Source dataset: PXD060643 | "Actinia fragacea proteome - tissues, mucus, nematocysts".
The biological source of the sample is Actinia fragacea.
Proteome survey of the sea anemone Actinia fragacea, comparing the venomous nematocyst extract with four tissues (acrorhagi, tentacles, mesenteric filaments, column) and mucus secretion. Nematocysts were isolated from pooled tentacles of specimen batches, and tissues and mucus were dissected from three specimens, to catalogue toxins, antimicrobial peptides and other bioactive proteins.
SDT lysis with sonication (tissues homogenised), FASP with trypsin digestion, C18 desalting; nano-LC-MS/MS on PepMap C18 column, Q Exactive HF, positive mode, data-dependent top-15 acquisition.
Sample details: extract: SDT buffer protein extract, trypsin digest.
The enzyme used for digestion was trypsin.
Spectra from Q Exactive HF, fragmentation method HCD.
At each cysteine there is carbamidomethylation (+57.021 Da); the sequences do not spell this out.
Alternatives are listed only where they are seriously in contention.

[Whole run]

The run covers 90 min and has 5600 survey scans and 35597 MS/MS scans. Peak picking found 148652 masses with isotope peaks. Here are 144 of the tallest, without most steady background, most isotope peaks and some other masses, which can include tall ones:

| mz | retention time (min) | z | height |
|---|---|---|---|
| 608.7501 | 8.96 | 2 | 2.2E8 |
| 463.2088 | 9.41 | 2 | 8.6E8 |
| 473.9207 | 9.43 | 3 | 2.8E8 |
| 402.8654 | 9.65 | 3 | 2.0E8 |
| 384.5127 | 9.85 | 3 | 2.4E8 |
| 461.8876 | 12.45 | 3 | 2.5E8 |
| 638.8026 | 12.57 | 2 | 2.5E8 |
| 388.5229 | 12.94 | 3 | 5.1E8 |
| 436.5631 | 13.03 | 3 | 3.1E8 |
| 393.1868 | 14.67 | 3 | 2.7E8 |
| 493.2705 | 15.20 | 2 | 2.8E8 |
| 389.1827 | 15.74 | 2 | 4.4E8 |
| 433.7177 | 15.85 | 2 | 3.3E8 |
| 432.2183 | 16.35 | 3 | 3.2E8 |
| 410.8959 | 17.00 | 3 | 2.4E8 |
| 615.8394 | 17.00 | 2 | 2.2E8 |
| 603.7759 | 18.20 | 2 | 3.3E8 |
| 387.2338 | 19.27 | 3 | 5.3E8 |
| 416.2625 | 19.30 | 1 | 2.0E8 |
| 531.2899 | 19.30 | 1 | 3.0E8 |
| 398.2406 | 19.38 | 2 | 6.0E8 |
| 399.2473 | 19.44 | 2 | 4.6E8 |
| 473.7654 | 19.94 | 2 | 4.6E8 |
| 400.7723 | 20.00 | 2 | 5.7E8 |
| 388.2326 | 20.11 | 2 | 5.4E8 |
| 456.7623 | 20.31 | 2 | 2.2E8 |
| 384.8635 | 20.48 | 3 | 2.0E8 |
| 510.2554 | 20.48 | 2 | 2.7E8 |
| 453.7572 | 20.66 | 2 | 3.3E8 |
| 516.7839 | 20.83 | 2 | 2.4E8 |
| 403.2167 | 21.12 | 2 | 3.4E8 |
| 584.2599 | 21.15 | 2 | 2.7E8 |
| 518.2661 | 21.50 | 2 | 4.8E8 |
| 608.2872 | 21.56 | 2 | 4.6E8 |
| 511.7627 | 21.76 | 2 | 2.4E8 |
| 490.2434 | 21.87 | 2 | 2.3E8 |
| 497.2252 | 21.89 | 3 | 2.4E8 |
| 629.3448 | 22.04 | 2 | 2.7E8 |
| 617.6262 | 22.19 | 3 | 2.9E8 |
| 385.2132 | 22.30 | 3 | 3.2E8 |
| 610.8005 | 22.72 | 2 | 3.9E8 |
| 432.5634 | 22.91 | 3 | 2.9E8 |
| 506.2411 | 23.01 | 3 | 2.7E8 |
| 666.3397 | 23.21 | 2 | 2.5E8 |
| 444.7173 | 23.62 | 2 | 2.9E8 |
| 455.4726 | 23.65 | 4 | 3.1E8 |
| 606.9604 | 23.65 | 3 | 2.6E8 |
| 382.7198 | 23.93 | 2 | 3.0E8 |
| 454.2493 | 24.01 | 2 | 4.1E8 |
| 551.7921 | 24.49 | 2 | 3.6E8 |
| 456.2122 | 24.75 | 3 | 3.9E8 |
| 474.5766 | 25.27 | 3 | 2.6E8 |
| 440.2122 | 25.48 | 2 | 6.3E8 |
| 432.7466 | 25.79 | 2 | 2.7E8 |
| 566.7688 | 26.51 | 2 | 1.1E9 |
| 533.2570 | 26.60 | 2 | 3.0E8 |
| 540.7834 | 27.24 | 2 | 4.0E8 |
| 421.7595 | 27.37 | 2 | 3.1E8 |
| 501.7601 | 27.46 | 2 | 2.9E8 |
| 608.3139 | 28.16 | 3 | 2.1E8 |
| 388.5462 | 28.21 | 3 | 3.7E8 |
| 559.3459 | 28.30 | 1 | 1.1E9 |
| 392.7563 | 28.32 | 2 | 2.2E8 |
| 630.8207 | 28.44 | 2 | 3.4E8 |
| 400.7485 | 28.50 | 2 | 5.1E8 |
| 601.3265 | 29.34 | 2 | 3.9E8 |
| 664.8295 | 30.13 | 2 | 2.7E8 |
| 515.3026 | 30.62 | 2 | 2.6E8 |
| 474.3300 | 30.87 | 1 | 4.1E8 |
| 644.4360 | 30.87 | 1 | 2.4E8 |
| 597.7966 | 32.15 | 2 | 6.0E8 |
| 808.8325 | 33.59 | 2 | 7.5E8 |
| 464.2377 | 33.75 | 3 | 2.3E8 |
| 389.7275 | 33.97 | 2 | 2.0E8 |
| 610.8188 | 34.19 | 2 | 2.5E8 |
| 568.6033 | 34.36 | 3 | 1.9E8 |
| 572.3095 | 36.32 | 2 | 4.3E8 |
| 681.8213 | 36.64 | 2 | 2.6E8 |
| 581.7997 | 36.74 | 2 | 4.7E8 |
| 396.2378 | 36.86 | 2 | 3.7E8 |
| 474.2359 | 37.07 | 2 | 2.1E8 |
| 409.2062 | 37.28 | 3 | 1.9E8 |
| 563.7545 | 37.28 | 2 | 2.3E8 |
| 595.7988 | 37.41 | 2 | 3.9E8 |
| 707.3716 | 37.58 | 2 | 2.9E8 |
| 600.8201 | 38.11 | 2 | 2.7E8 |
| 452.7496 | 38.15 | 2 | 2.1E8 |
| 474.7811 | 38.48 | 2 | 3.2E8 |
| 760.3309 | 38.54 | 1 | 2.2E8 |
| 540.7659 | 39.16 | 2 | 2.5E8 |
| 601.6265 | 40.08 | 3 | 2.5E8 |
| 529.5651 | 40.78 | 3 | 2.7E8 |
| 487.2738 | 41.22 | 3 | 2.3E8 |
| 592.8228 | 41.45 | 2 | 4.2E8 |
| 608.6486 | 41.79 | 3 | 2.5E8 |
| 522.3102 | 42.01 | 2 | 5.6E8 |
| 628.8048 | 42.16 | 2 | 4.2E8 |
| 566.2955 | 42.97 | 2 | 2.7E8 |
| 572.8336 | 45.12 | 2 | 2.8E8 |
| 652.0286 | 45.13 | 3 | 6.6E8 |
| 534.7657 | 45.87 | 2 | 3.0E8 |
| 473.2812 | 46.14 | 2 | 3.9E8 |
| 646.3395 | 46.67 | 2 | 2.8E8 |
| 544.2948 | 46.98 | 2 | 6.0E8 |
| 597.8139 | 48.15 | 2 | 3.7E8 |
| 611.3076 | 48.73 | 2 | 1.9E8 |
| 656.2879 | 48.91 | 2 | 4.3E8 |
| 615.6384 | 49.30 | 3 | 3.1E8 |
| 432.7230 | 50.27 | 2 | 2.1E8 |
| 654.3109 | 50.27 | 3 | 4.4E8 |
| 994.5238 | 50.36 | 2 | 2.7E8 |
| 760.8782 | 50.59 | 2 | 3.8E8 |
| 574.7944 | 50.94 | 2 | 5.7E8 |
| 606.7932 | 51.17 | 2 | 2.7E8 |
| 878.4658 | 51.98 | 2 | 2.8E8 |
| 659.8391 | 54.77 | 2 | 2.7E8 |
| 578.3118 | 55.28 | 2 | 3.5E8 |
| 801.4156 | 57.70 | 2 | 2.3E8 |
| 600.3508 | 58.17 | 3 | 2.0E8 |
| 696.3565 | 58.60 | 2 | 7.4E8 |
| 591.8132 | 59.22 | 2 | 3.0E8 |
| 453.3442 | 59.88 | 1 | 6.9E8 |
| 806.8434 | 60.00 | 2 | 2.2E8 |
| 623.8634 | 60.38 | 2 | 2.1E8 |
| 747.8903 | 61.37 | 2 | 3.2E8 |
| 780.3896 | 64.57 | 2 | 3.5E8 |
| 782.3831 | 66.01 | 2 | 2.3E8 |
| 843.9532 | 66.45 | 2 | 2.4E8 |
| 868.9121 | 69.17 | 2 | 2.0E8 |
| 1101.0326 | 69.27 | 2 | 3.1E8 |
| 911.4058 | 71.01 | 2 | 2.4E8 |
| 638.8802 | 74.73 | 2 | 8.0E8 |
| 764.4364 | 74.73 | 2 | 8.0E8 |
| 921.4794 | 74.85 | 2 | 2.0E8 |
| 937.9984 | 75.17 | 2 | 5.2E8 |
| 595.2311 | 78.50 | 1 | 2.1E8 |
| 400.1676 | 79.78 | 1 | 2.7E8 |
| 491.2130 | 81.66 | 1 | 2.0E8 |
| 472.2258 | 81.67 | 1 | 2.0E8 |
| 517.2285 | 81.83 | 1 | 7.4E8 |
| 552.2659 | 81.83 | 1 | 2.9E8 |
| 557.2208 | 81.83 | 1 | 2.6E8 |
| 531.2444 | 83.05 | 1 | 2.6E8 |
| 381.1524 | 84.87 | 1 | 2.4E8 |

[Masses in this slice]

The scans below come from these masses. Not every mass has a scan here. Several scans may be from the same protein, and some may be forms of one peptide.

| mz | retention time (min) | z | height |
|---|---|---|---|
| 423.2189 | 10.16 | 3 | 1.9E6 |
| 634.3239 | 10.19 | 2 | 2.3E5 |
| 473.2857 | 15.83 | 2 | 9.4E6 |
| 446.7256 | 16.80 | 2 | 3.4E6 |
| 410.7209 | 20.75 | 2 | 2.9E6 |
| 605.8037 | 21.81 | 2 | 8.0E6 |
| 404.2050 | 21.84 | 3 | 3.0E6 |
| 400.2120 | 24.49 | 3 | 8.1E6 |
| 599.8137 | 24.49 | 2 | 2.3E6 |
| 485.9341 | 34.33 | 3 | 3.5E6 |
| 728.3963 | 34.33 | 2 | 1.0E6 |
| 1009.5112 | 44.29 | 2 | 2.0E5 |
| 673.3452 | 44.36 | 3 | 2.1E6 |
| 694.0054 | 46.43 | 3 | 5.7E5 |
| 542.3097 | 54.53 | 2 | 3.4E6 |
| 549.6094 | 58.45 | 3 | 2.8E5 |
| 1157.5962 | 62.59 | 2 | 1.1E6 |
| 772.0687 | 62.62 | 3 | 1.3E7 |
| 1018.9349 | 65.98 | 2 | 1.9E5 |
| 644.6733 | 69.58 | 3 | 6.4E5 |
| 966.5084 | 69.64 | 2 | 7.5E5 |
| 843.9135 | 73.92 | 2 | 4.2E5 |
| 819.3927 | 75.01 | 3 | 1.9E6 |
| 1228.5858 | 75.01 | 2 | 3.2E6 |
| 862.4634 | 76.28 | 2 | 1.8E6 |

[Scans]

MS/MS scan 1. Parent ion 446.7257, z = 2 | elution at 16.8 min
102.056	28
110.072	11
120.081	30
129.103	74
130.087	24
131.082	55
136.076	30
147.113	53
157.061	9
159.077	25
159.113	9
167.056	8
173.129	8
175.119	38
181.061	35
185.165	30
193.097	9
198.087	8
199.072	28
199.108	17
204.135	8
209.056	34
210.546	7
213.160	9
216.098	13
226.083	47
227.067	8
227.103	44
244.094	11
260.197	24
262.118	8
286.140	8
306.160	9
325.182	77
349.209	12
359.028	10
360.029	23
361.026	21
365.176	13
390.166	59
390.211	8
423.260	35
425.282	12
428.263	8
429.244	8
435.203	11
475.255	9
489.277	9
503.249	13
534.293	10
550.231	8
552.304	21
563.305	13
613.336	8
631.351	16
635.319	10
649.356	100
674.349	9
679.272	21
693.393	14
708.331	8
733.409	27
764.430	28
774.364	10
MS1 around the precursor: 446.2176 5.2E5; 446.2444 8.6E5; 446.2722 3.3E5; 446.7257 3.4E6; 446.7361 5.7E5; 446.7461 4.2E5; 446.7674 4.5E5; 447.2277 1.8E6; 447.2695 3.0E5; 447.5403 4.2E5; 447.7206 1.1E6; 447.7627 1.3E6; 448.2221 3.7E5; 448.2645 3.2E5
Possible sequences:
  ENPEYLK (confidence 85%)
  something unlisted (confidence 15%)
Source protein: Protein NipSnap homolog 1-like (LOC116293613, A0A6P8HWA2, Actinia tenebrosa)
Annotation:
147.113: y1 +K
260.197: y2 +L
423.260: y3 +Y
552.304: y4 +E
649.356: y5 +P
325.182: y5++
244.094: b2 +EN
129.103: y1-H2O
130.087: y1-NH3
534.293: y4-H2O
631.351: y5-H2O
226.083: b2-H2O
227.067: b2-NH3
102.056: a1
216.098: a2
390.166: internal PEY
503.249: internal PEYL
136.076: immonium Y

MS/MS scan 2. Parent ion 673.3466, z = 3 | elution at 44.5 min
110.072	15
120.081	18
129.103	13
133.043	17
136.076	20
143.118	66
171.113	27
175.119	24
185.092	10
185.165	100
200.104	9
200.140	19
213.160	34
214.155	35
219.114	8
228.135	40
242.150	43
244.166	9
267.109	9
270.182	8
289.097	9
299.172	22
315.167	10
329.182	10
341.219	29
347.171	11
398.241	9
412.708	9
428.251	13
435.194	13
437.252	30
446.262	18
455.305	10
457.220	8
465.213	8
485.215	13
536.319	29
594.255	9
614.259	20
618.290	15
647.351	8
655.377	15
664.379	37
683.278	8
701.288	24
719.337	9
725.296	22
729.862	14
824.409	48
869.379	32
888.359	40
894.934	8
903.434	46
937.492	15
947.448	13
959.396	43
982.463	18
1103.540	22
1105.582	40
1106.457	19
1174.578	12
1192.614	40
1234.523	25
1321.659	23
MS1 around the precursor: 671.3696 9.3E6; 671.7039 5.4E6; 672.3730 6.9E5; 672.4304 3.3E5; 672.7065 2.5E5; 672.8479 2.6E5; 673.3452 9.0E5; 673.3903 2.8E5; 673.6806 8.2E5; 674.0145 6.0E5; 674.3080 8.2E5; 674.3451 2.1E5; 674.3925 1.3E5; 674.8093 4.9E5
Possible sequences:
  VLPSYHESPALCQVYVR (confidence 99%)
Source protein: MAGUK p55 subfamily member 6-like isoform X1 (LOC116295784, A0A6P8HW41, Actinia tenebrosa)
Annotation:
175.119: y1 +R
437.252: y3 +YV
536.319: y4 +V
664.379: y5 +Q
824.409: y6 +C
412.708: y6++
937.492: y7 +L
1105.582: y9 +PA
1192.614: y10 +S
1321.659: y11 +E
729.862: y12++ +H
903.434: y15++ +PSY
213.160: b2 +VL
457.220: b8++
647.351: y5-NH3
185.165: a2
485.215: internal PSYH
614.259: internal PSYHE
701.288: internal PSYHES
110.072: immonium H
133.043: immonium C(cam)
136.076: immonium Y
Likely co-fragmented peptide: IGAFAYMECSAK (2+), giving b2 171.113, b3 242.150, y4 465.213, y5 594.255, y6 725.296, y7 888.359, y8 959.396, y11 1234.523

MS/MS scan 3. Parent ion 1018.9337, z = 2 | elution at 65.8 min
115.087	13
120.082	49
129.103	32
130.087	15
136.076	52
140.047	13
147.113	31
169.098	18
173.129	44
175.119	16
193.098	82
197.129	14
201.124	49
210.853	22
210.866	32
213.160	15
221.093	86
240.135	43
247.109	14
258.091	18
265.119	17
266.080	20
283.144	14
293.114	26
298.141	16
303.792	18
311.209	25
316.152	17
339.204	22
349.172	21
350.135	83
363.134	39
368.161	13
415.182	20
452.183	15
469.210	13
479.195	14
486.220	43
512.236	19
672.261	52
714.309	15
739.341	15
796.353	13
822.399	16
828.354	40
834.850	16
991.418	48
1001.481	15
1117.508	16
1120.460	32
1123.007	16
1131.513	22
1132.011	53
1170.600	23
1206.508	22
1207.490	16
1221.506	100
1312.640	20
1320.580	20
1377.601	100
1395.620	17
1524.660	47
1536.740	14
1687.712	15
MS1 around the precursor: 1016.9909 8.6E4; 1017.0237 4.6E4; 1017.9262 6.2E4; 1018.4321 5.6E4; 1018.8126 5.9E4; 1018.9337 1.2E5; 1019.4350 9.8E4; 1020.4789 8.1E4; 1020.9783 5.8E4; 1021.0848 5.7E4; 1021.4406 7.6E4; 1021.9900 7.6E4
Possible sequences: unidentified

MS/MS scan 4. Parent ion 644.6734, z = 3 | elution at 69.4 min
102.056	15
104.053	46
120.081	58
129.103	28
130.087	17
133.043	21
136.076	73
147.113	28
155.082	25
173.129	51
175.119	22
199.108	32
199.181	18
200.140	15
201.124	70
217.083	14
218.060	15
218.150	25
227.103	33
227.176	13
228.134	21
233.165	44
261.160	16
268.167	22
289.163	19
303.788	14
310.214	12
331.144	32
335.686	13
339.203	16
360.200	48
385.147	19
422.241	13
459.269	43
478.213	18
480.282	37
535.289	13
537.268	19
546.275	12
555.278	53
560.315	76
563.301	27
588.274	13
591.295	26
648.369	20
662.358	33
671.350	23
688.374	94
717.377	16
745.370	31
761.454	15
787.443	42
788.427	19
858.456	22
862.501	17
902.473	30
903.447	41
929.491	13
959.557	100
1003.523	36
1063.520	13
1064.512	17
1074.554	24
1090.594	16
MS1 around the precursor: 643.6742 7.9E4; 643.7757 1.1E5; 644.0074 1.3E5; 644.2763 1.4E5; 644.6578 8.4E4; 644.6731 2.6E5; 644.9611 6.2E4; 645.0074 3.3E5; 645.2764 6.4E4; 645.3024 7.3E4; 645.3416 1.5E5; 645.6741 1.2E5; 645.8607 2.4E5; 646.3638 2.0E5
Possible sequences:
  LFCGLPGLATDVQTVANR (confidence 99%)
Source protein: Proteasome subunit beta (LOC116295665, A0A6P8HVM2, Actinia tenebrosa)
Annotation:
175.119: y1 +R
289.163: y2 +N
360.200: y3 +A
459.269: y4 +V
560.315: y5 +T
688.374: y6 +Q
787.443: y7 +V
902.473: y8 +D
1003.523: y9 +T
1074.554: y10 +A
261.160: b2 +LF
478.213: b4 +CG
591.295: b5 +L
745.370: b7 +PG
858.456: b8 +L
929.491: b9 +A
335.686: y6-H2O++
662.358: y13-H2O++
233.165: a2
563.301: a5
717.377: a7
268.167: internal GLP
331.144: internal CGL
339.203: internal PGLA
555.278: internal PGLATD
120.081: immonium F
133.043: immonium C(cam)

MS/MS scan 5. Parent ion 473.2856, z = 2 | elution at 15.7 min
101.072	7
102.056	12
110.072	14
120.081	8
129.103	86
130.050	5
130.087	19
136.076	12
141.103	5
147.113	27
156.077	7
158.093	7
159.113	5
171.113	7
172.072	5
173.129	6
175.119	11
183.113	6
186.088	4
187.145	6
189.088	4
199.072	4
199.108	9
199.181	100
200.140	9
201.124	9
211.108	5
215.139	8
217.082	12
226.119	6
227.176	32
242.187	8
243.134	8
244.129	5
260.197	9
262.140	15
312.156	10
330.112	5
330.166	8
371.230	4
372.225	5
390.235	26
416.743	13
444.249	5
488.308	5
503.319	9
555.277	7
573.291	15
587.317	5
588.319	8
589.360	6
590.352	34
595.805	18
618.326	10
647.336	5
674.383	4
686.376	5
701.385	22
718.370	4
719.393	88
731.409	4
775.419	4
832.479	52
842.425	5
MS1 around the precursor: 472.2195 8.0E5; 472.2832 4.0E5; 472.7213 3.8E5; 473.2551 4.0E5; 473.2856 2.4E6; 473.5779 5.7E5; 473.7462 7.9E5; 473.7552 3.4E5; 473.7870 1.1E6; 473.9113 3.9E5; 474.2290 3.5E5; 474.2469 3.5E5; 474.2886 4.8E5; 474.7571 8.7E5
Possible sequences:
  ILESIKDK (confidence 99%)
Source protein: Cytochrome c oxidase subunit 5A, mitochondrial (LOC116286447, A0A6P8GZ86, Actinia tenebrosa)
Annotation:
147.113: y1 +K
262.140: y2 +D
390.235: y3 +K
503.319: y4 +I
590.352: y5 +S
719.393: y6 +E
832.479: y7 +L
416.743: y7++
227.176: b2 +IL
129.103: y1-H2O
130.087: y1-NH3
244.129: y2-H2O
372.225: y3-H2O
701.385: y6-H2O
199.181: a2
173.129: internal SI-CO
183.113: internal SI-H2O
189.088: internal ES-CO
199.072: internal ES-H2O
201.124: internal SI
215.139: internal LE-CO
217.082: internal ES
242.187: internal IK
243.134: internal LE
312.156: internal LES-H2O
330.166: internal LES
444.249: internal SIKD
102.056: immonium E

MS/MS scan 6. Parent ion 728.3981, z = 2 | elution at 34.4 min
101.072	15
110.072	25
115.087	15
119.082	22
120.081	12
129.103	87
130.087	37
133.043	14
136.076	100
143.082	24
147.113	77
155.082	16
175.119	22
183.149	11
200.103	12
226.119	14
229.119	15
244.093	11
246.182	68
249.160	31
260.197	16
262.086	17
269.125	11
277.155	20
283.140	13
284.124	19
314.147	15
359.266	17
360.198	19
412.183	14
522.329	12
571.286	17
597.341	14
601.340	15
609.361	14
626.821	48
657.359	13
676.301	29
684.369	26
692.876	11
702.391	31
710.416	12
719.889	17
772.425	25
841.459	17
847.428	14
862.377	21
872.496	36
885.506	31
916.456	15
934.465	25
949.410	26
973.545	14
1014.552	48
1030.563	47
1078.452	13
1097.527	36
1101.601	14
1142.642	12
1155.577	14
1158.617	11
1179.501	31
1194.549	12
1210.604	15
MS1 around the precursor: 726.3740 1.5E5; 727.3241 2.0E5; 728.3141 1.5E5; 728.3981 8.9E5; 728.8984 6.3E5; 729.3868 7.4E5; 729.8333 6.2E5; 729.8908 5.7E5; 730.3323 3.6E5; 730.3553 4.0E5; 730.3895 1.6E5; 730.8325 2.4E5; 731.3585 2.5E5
Possible sequences:
  AAGNKEIYSYIVK (confidence 99%)
Source protein: Cytochrome c oxidase subunit 5A, mitochondrial (LOC116286447, A0A6P8GZ86, Actinia tenebrosa)
Annotation:
147.113: y1 +K
246.182: y2 +V
359.266: y3 +I
522.329: y4 +Y
609.361: y5 +S
772.425: y6 +Y
885.506: y7 +I
1014.552: y8 +E
1142.642: y9 +K
657.359: y11++ +GN
692.876: y12++ +A
143.082: b2 +AA
200.103: b3 +G
314.147: b4 +N
571.286: b6 +KE
684.369: b7 +I
847.428: b8 +Y
934.465: b9 +S
1097.527: b10 +Y
1210.604: b11 +I
129.103: y1-H2O
130.087: y1-NH3
916.456: b9-H2O
115.087: a2
719.889: precursor-NH3++
249.160: internal IY-CO
277.155: internal IY
136.076: immonium Y

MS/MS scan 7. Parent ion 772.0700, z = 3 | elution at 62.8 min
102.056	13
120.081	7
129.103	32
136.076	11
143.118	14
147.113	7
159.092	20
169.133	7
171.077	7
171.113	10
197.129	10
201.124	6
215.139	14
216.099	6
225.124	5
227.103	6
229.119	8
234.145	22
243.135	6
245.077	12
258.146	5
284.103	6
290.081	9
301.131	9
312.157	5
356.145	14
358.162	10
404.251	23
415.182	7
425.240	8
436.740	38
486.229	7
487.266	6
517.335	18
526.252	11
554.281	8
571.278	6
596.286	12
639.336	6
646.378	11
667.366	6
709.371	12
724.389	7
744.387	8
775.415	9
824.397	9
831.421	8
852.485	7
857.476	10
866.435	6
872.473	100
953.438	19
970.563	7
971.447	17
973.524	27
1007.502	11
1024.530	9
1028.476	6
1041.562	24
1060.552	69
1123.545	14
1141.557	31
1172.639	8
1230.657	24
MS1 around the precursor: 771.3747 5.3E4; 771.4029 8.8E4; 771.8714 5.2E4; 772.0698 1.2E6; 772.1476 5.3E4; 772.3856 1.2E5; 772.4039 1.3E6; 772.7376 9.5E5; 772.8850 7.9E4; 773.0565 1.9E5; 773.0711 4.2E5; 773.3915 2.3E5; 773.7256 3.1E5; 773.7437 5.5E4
Possible sequences:
  ECKPVIDELGISTPEELGISK (confidence 99%)
Source protein: Cytochrome c oxidase subunit 5A, mitochondrial (LOC116286447, A0A6P8GZ86, Actinia tenebrosa)
Annotation:
147.113: y1 +K
234.145: y2 +S
404.251: y4 +GI
517.335: y5 +L
646.378: y6 +E
775.415: y7 +E
872.473: y8 +P
436.740: y8++
973.524: y9 +T
487.266: y9++
1060.552: y10 +S
1230.657: y12 +GI
290.081: b2 +EC
971.447: b8
486.229: b8++
1141.557: b10 +LG
571.278: b10++
129.103: y1-H2O
596.286: b5-H2O
709.371: b6-H2O
824.397: b7-H2O
953.438: b8-H2O
1123.545: b10-H2O
102.056: a1
143.118: internal LG-CO
169.133: internal PV-CO
171.113: internal LG
197.129: internal PV
201.124: internal IS
215.139: internal EL-CO
225.124: internal EL-H2O
227.103: internal PE
229.119: internal ID
243.135: internal EL
245.077: internal DE
258.146: internal GIS
356.145: internal PEE
358.162: internal IDE
415.182: internal DELG
425.240: internal PVID
526.252: internal PEELG
554.281: internal PVIDE
639.336: internal PEELGI
667.366: internal PVIDEL

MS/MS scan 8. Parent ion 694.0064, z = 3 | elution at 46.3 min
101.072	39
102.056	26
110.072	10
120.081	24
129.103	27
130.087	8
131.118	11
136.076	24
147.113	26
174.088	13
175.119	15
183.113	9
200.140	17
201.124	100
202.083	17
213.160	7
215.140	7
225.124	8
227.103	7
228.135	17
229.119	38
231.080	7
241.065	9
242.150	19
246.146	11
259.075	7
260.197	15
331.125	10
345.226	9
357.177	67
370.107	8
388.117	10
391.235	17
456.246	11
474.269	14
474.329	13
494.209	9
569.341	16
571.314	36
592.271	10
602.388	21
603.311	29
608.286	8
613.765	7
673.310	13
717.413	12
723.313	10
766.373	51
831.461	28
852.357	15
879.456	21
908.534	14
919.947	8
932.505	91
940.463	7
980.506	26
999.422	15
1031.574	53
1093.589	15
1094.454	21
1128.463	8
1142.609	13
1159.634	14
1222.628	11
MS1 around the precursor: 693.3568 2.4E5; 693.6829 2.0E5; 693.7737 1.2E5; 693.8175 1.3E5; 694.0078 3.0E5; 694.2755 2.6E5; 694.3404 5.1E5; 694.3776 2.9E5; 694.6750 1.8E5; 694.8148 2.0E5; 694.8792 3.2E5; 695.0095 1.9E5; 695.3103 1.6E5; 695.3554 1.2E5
Possible sequences:
  NSEFDKHELTLYEEVAR (confidence 99%)
Source protein: MAGUK p55 subfamily member 6-like isoform X1 (LOC116295784, A0A6P8HW41, Actinia tenebrosa)
Annotation:
175.119: y1 +R
345.226: y3 +VA
474.269: y4 +E
603.311: y5 +E
766.373: y6 +Y
879.456: y7 +L
980.506: y8 +T
1093.589: y9 +L
1222.628: y10 +E
202.083: b2 +NS
331.125: b3 +E
494.209: b8++
592.271: b10-H2O++
174.088: a2
102.056: immonium E
110.072: immonium H
120.081: immonium F
136.076: immonium Y
Likely co-fragmented peptide: DIQVTNDGATILK (2+), giving y1 147.113, b2 229.119, y2 260.197, b3 357.177, b4 456.246, y4 474.329, y6 602.388, y7 717.413, y8 831.461, y9 932.505, y10 1031.574, y11 1159.634

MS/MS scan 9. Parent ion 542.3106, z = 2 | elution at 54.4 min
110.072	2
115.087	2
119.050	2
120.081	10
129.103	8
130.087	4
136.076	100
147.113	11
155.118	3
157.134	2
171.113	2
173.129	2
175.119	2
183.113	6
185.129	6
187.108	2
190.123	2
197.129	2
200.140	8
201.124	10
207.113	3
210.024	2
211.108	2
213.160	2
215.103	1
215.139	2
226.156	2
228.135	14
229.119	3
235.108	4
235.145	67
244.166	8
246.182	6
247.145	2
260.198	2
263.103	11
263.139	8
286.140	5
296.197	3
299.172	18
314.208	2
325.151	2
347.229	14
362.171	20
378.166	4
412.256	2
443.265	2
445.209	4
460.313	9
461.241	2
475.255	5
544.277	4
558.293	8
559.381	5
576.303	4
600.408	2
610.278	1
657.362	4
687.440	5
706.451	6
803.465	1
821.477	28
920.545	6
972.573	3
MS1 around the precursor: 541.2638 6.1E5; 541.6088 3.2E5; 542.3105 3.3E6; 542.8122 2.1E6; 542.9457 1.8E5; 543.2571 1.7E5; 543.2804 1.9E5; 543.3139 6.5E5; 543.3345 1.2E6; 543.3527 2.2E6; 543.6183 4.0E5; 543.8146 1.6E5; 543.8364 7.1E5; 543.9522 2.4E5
Possible sequences:
  YVDFVITVK (confidence 99%)
Source protein: Skeletal aspartic acid-rich protein 2-like isoform X1 (LOC116300756, A0A6P8IFK8, Actinia tenebrosa)
Annotation:
147.113: y1 +K
246.182: y2 +V
347.229: y3 +T
460.313: y4 +I
559.381: y5 +V
706.451: y6 +F
821.477: y7 +D
920.545: y8 +V
263.139: b2 +YV
378.166: b3 +D
129.103: y1-H2O
130.087: y1-NH3
803.465: y7-H2O
235.145: a2
173.129: internal TV-CO
183.113: internal TV-H2O
187.108: internal VD-CO
197.129: internal IT-H2O
201.124: internal TV
213.160: internal VI
215.103: internal VD
215.139: internal IT
235.108: internal DF-CO
247.145: internal FV
263.103: internal DF
296.197: internal VIT-H2O
314.208: internal VIT
362.171: internal VDF
461.241: internal VDFV
475.255: internal DFVI
120.081: immonium F
136.076: immonium Y

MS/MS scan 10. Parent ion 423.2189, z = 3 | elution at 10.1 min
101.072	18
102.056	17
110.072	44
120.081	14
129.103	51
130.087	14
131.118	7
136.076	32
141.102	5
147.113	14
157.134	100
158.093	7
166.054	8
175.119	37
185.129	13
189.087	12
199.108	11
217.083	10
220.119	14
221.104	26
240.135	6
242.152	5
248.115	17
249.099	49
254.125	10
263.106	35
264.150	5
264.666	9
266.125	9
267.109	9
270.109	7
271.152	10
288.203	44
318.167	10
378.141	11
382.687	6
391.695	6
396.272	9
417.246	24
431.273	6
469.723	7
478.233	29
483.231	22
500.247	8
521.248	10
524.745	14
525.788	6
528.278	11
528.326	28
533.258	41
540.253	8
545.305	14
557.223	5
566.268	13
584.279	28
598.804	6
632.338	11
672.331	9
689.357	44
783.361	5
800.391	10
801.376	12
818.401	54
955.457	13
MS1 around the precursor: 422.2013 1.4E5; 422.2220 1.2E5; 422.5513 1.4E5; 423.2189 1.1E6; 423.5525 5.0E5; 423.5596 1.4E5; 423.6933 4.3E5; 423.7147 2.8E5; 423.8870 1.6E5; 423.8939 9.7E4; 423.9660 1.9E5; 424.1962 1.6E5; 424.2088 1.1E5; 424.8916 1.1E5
Possible sequences:
  ALQHEGSQELR (confidence 99%)
Source protein: Uncharacterized protein LOC116296430 (LOC116296430, A0A6P8I5P2, Actinia tenebrosa)
Annotation:
175.119: y1 +R
288.203: y2 +L
417.246: y3 +E
545.305: y4 +Q
632.338: y5 +S
689.357: y6 +G
818.401: y7 +E
955.457: y8 +H
478.233: y8++
598.804: y10++ +LQ
185.129: b2 +AL
158.093: y1-NH3
528.278: y4-NH3
264.150: y4-H2O++
672.331: y6-NH3
800.391: y7-H2O
801.376: y7-NH3
469.723: y8-NH3++
533.258: y9-H2O++
157.134: a2
242.152: internal LQ
249.099: internal HE-H2O
266.125: internal QH
267.109: internal HE
101.072: immonium Q
102.056: immonium E
110.072: immonium H

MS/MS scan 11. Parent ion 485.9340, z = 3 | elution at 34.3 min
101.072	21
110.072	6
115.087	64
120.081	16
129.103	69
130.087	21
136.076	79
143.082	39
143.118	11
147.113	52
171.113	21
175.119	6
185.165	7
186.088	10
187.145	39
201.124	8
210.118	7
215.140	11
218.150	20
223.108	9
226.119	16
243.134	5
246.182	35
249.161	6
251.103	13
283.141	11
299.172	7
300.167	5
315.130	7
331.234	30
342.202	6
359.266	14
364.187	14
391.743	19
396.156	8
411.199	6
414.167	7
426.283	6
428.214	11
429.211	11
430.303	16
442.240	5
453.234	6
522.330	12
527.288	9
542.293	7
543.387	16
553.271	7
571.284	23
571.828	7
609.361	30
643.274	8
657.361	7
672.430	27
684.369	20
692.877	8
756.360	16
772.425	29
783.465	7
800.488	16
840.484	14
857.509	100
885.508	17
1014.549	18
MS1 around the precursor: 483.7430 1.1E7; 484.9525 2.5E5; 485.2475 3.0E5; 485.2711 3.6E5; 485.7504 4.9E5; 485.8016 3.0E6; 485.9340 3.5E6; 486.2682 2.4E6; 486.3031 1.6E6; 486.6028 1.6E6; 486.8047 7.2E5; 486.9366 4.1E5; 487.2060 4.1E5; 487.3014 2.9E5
Same neutral mass as scan 6, in a different charge state and at about the same time. Shared peaks include that scan's y3, y4, y5, y6, y7, y8, y11++ and y12++.
Possible sequences:
  AAGNKEIYSYIVK (confidence 99%)
Source protein: Cytochrome c oxidase subunit 5A, mitochondrial (LOC116286447, A0A6P8GZ86, Actinia tenebrosa)
Annotation:
147.113: y1 +K
246.182: y2 +V
359.266: y3 +I
522.330: y4 +Y
609.361: y5 +S
772.425: y6 +Y
885.508: y7 +I
1014.549: y8 +E
571.828: y9++ +K
657.361: y11++ +GN
692.877: y12++ +A
143.082: b2 +AA
442.240: b5 +GNK
571.284: b6 +E
684.369: b7 +I
129.103: y1-H2O
130.087: y1-NH3
553.271: b6-H2O
115.087: a2
215.140: internal EI-CO
223.108: internal YS-CO
243.134: internal EI
251.103: internal YS
300.167: internal GNK
364.187: internal IYS
396.156: internal YSY-H2O
414.167: internal YSY
429.211: internal GNKE
136.076: immonium Y
Likely co-fragmented peptide: IGQELVLAK (2+), giving b2 171.113, y2 218.150, b3 299.172, y3 331.234, b4 428.214, y4 430.303, y5 543.387, y6 672.430, y7 800.488, y8 857.509

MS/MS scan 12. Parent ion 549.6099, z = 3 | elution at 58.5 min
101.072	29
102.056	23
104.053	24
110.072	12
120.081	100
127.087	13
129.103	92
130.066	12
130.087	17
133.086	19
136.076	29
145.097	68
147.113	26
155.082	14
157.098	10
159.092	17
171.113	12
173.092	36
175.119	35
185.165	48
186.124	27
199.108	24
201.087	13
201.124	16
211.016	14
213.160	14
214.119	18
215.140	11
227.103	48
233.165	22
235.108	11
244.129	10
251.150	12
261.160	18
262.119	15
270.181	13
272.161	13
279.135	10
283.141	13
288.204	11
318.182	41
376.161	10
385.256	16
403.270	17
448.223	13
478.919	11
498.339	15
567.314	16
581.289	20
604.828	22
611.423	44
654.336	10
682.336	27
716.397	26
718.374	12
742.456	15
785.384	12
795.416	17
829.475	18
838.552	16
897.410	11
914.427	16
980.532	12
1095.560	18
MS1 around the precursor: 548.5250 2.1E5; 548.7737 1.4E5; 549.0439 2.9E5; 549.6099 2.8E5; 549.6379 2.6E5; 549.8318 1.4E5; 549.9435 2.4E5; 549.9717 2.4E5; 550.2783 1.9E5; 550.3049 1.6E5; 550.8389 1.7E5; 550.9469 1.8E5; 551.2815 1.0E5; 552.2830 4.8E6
Possible sequences:
  TAGDKFIESMSSFVK (confidence 90%)
Source protein: Disheveled-associated activator of morphogenesis 2-like (LOC116307050, A0A6P8J0Q7, Actinia tenebrosa)
Annotation:
147.113: y1 +K
567.314: y5
785.384: y7 +SM
914.427: y8 +E
173.092: b2 +TA
129.103: y1-H2O
130.087: y1-NH3
897.410: y8-NH3
155.082: b2-H2O
145.097: a2
448.223: internal GDKF
102.056: immonium E
104.053: immonium M
120.081: immonium F

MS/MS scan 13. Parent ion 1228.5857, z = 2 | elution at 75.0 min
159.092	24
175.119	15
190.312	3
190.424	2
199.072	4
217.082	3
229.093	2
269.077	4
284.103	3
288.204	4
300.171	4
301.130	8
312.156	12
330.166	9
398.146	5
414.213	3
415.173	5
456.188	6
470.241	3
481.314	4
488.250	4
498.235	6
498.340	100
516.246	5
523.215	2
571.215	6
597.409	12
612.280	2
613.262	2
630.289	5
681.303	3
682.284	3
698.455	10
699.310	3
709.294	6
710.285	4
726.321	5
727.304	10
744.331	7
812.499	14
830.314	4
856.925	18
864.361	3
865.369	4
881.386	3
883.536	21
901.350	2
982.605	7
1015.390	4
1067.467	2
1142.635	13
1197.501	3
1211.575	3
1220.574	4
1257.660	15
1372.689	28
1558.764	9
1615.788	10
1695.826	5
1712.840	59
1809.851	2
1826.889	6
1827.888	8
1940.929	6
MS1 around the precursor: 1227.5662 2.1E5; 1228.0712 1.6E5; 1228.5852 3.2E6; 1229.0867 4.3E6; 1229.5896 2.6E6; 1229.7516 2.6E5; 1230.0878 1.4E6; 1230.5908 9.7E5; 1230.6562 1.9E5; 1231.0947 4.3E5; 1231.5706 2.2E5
Possible sequences:
  ESLWNNPGWDDCVANTVPLIR (confidence 99%)
Source protein: Protein NipSnap homolog 1-like (LOC116293613, A0A6P8HWA2, Actinia tenebrosa)
Annotation:
175.119: y1 +R
288.204: y2 +I
498.340: y4 +PL
597.409: y5 +V
698.455: y6 +T
812.499: y7 +N
883.536: y8 +A
982.605: y9 +V
1142.635: y10 +C
1257.660: y11 +D
1372.689: y12 +D
1558.764: y13 +W
1615.788: y14 +G
1712.840: y15 +P
856.925: y15++
1826.889: y16 +N
1940.929: y17 +N
217.082: b2 +ES
330.166: b3 +L
516.246: b4 +W
630.289: b5 +N
744.331: b6 +N
481.314: y4-NH3
1695.826: y15-NH3
1809.851: y16-NH3
199.072: b2-H2O
312.156: b3-H2O
498.235: b4-H2O
612.280: b5-H2O
613.262: b5-NH3
726.321: b6-H2O
727.304: b6-NH3
881.386: b8-NH3
1067.467: b9-NH3
488.250: a4
229.093: internal NN
300.171: internal LW
301.130: internal WN
414.213: internal LWN
415.173: internal WNN
456.188: internal PGWD
571.215: internal PGWDD
159.092: immonium W
1827.888: y16 isotope

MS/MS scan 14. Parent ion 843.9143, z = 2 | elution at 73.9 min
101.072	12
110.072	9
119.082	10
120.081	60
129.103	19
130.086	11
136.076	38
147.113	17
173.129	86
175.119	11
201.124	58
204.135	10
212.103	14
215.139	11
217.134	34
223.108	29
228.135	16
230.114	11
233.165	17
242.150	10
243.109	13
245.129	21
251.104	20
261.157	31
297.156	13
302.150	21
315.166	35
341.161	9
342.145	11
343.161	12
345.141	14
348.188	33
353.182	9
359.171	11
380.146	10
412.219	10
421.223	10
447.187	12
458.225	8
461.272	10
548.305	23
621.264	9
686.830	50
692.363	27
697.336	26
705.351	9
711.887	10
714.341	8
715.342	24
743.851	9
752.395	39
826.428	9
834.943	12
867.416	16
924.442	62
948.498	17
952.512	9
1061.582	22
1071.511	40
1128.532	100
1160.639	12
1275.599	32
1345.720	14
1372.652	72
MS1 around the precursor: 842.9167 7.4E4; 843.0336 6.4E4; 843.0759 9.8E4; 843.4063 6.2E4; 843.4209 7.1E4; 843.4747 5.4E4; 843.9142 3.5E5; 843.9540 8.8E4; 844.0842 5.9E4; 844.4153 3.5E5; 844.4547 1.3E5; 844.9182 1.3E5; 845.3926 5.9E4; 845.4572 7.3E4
Possible sequences:
  SINPFGFGDGFSLSGGK (confidence 99%)
Source protein: Zinc finger protein ZPR1-like isoform X1 (LOC116307526, A0A6P8J186, Actinia tenebrosa)
Annotation:
147.113: y1 +K
204.135: y2 +G
261.157: y3 +G
348.188: y4 +S
461.272: y5 +L
548.305: y6 +S
752.395: y8 +GF
867.416: y9 +D
924.442: y10 +G
1071.511: y11 +F
1128.532: y12 +G
1275.599: y13 +F
1372.652: y14 +P
686.830: y14++
743.851: y15++ +N
201.124: b2 +SI
315.166: b3 +N
412.219: b4 +P
129.103: y1-H2O
130.086: y1-NH3
297.156: b3-H2O
173.129: a2
212.103: internal NP
217.134: internal PF-CO
228.135: internal IN
245.129: internal PF
302.150: internal PFG
359.171: internal NPF
621.264: internal PFGFGD
120.081: immonium F

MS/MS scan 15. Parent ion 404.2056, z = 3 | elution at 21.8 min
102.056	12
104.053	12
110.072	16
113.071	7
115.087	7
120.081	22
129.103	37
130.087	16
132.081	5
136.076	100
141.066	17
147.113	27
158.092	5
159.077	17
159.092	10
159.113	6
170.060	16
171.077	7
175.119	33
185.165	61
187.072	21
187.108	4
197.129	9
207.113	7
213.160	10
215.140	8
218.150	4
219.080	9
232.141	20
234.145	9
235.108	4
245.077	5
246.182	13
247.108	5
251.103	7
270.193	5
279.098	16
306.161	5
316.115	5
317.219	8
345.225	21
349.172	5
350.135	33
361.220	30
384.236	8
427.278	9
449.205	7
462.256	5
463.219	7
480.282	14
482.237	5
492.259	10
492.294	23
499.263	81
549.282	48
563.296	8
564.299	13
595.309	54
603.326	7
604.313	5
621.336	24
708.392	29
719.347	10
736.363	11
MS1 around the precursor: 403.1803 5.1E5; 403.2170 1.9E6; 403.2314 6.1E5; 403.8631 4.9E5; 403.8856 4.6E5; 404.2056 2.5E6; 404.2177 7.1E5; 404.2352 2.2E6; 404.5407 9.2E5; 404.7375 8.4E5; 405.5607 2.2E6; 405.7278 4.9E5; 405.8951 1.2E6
Possible sequences:
  RLNDYGMSVR (confidence 99%)
Source protein: Cytochrome c oxidase subunit 5A, mitochondrial (LOC116286447, A0A6P8GZ86, Actinia tenebrosa)
Annotation:
175.119: y1 +R
361.220: y3 +SV
492.259: y4 +M
549.282: y5 +G
270.193: b2 +RL
384.236: b3 +N
499.263: b4 +D
719.347: b6 +YG
158.092: y1-NH3
482.237: b4-NH3
104.053: immonium M
136.076: immonium Y

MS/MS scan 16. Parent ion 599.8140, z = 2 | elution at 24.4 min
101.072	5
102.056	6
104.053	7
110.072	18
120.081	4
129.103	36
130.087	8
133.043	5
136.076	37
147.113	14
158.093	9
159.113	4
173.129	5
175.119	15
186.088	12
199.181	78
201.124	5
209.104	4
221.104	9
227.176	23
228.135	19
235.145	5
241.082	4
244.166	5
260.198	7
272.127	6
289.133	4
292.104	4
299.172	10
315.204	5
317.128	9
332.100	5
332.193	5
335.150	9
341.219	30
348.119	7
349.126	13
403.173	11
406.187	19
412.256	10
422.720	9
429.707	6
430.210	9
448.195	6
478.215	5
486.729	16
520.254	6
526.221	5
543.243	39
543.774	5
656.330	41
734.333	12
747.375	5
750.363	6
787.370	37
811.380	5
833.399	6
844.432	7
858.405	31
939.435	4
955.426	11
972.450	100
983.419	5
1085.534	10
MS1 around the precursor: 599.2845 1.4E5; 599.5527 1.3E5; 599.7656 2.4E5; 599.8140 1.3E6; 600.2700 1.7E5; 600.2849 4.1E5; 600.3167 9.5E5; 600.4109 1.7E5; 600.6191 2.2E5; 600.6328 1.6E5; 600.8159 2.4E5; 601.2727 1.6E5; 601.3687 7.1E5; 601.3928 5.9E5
Possible sequences:
  IINAMLHACR (confidence 99%)
Source protein: Cytochrome c oxidase subunit 5A, mitochondrial (LOC116286447, A0A6P8GZ86, Actinia tenebrosa)
Annotation:
175.119: y1 +R
335.150: y2 +C
406.187: y3 +A
543.243: y4 +H
656.330: y5 +L
787.370: y6 +M
858.405: y7 +A
429.707: y7++
972.450: y8 +N
486.729: y8++
1085.534: y9 +I
227.176: b2 +II
341.219: b3 +N
412.256: b4 +A
158.093: y1-NH3
526.221: y4-NH3
955.426: y8-NH3
478.215: y8-NH3++
199.181: a2
186.088: internal NA
209.104: internal HA
228.135: internal IN
299.172: internal INA
317.128: internal NAM
430.210: internal INAM
104.053: immonium M
110.072: immonium H
133.043: immonium C(cam)

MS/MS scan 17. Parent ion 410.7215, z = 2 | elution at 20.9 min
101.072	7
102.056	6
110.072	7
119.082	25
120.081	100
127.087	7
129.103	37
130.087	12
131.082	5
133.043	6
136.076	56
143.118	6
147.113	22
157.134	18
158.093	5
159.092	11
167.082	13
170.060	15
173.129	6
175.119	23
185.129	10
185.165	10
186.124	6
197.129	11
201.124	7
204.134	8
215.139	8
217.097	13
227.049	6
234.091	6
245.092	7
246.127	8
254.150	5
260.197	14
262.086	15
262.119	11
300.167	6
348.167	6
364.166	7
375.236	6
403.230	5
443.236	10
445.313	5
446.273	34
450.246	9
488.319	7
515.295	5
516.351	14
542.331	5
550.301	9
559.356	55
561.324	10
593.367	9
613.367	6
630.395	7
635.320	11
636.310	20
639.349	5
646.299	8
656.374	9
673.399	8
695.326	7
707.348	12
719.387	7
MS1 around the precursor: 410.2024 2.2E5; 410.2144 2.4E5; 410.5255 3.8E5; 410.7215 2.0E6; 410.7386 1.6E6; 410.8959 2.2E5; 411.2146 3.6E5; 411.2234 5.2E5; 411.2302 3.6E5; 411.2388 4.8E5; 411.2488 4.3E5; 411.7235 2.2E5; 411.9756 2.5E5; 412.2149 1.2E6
Possible sequences:
  TCLKNGK (confidence 95%)
Source protein: Gamma-aminobutyric acid type B receptor subunit 2 (LOC116291528, A0A6P8HFJ9, Actinia tenebrosa)
Annotation:
147.113: y1 +K
204.134: y2 +G
446.273: y4 +KN
559.356: y5 +L
719.387: y6 +C
262.086: b2 +TC
129.103: y1-H2O
130.087: y1-NH3
186.124: y2-H2O
300.167: y3-H2O
542.331: y5-NH3
234.091: a2
133.043: immonium C(cam)

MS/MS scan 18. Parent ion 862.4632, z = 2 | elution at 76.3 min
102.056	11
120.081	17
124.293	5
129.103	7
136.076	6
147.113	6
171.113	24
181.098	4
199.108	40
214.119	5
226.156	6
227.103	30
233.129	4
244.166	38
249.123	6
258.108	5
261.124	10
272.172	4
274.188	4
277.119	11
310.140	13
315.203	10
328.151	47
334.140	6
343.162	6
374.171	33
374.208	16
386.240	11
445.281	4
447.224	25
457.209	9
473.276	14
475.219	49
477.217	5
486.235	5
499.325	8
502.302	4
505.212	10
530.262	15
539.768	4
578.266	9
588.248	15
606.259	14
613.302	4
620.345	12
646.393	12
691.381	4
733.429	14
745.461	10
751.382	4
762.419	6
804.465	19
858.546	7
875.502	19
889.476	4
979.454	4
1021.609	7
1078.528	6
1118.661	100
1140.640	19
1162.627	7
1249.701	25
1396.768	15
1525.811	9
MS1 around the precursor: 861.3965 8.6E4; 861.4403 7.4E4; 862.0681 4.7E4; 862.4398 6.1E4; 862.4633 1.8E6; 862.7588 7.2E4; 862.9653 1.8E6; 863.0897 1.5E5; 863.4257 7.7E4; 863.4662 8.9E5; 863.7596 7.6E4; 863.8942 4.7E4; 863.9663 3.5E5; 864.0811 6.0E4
Possible sequences:
  TPEFMPYIVFLAAPK (confidence 99%)
Source protein: MAGUK p55 subfamily member 6-like isoform X1 (LOC116295784, A0A6P8HW41, Actinia tenebrosa)
Annotation:
147.113: y1 +K
244.166: y2 +P
315.203: y3 +A
386.240: y4 +A
499.325: y5 +L
646.393: y6 +F
745.461: y7 +V
858.546: y8 +I
1021.609: y9 +Y
1118.661: y10 +P
1249.701: y11 +M
1396.768: y12 +F
1525.811: y13 +E
199.108: b2 +TP
328.151: b3 +E
475.219: b4 +F
606.259: b5 +M
979.454: b8 +PYI
1078.528: b9 +V
129.103: y1-H2O
226.156: y2-H2O
181.098: b2-H2O
310.140: b3-H2O
457.209: b4-H2O
588.248: b5-H2O
171.113: a2
447.224: a4
578.266: a5
227.103: internal PE
233.129: internal PY-CO
249.123: internal EF-CO
261.124: internal PY
277.119: internal EF
374.171: internal PEF
374.208: internal PYI
473.276: internal PYIV
505.212: internal PEFM
620.345: internal PYIVF
733.429: internal PYIVFL
102.056: immonium E
120.081: immonium F
136.076: immonium Y

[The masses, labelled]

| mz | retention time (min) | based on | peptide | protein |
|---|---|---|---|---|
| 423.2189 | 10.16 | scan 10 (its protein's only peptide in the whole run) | ALQHEGSQELR | Uncharacterized protein LOC116296430 (A0A6P8I5P2) (rests on one peptide) |
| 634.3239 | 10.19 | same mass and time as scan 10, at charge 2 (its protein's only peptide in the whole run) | ALQHEGSQELR | Uncharacterized protein LOC116296430 (A0A6P8I5P2) (rests on one peptide) |
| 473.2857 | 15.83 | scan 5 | ILESIKDK | Cytochrome c oxidase subunit 5A, mitochondrial (A0A6P8GZ86) |
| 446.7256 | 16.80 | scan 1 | ENPEYLK | Protein NipSnap homolog 1-like (A0A6P8HWA2) |
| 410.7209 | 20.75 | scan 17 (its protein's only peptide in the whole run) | TCLKNGK | Gamma-aminobutyric acid type B receptor subunit 2 (A0A6P8HFJ9) (rests on one peptide) |
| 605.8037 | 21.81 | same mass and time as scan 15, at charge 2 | RLNDYGMSVR | Cytochrome c oxidase subunit 5A, mitochondrial (A0A6P8GZ86) |
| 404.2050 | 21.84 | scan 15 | RLNDYGMSVR | Cytochrome c oxidase subunit 5A, mitochondrial (A0A6P8GZ86) |
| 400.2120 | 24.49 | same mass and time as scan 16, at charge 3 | IINAMLHACR | Cytochrome c oxidase subunit 5A, mitochondrial (A0A6P8GZ86) |
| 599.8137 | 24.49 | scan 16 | IINAMLHACR | Cytochrome c oxidase subunit 5A, mitochondrial (A0A6P8GZ86) |
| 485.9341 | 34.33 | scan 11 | AAGNKEIYSYIVK | Cytochrome c oxidase subunit 5A, mitochondrial (A0A6P8GZ86) |
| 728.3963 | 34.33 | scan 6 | AAGNKEIYSYIVK | Cytochrome c oxidase subunit 5A, mitochondrial (A0A6P8GZ86) |
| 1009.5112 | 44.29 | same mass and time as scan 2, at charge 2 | VLPSYHESPALCQVYVR | MAGUK p55 subfamily member 6-like isoform X1 (A0A6P8HW41) |
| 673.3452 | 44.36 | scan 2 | VLPSYHESPALCQVYVR | MAGUK p55 subfamily member 6-like isoform X1 (A0A6P8HW41) |
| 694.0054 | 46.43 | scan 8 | NSEFDKHELTLYEEVAR | MAGUK p55 subfamily member 6-like isoform X1 (A0A6P8HW41) |
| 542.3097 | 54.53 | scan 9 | YVDFVITVK | Skeletal aspartic acid-rich protein 2-like isoform X1 (A0A6P8IFK8) |
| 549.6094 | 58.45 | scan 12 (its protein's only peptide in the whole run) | TAGDKFIESMSSFVK | Disheveled-associated activator of morphogenesis 2-like (A0A6P8J0Q7) (rests on one peptide) |
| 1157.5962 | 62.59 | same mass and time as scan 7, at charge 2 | ECKPVIDELGISTPEELGISK | Cytochrome c oxidase subunit 5A, mitochondrial (A0A6P8GZ86) |
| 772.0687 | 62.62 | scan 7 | ECKPVIDELGISTPEELGISK | Cytochrome c oxidase subunit 5A, mitochondrial (A0A6P8GZ86) |
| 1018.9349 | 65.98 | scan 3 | unassigned | - |
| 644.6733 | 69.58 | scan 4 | LFCGLPGLATDVQTVANR | Proteasome subunit beta (A0A6P8HVM2) |
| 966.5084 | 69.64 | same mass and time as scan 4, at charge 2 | LFCGLPGLATDVQTVANR | Proteasome subunit beta (A0A6P8HVM2) |
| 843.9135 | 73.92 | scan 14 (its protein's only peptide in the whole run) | SINPFGFGDGFSLSGGK | Zinc finger protein ZPR1-like isoform X1 (A0A6P8J186) (rests on one peptide) |
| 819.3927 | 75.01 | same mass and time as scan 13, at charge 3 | ESLWNNPGWDDCVANTVPLIR | Protein NipSnap homolog 1-like (A0A6P8HWA2) |
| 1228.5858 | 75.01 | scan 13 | ESLWNNPGWDDCVANTVPLIR | Protein NipSnap homolog 1-like (A0A6P8HWA2) |
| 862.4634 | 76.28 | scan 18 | TPEFMPYIVFLAAPK | MAGUK p55 subfamily member 6-like isoform X1 (A0A6P8HW41) |

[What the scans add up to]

- Scans 1 and 13: 2 peptides of Protein NipSnap homolog 1-like (LOC116293613, A0A6P8HWA2, Actinia tenebrosa). These scans cover residues 145-151 and 249-269 of its 285 residues.
- Scans 2, 8 and 18: 3 peptides of MAGUK p55 subfamily member 6-like isoform X1 (LOC116295784, A0A6P8HW41, Actinia tenebrosa). These scans cover residues 217-233, 325-341 and 455-469 of its 549 residues.
- Scans 5, 6, 7, 11, 15 and 16: 5 peptides of Cytochrome c oxidase subunit 5A, mitochondrial (LOC116286447, A0A6P8GZ86, Actinia tenebrosa). These scans cover residues 75-136 of its 136 residues.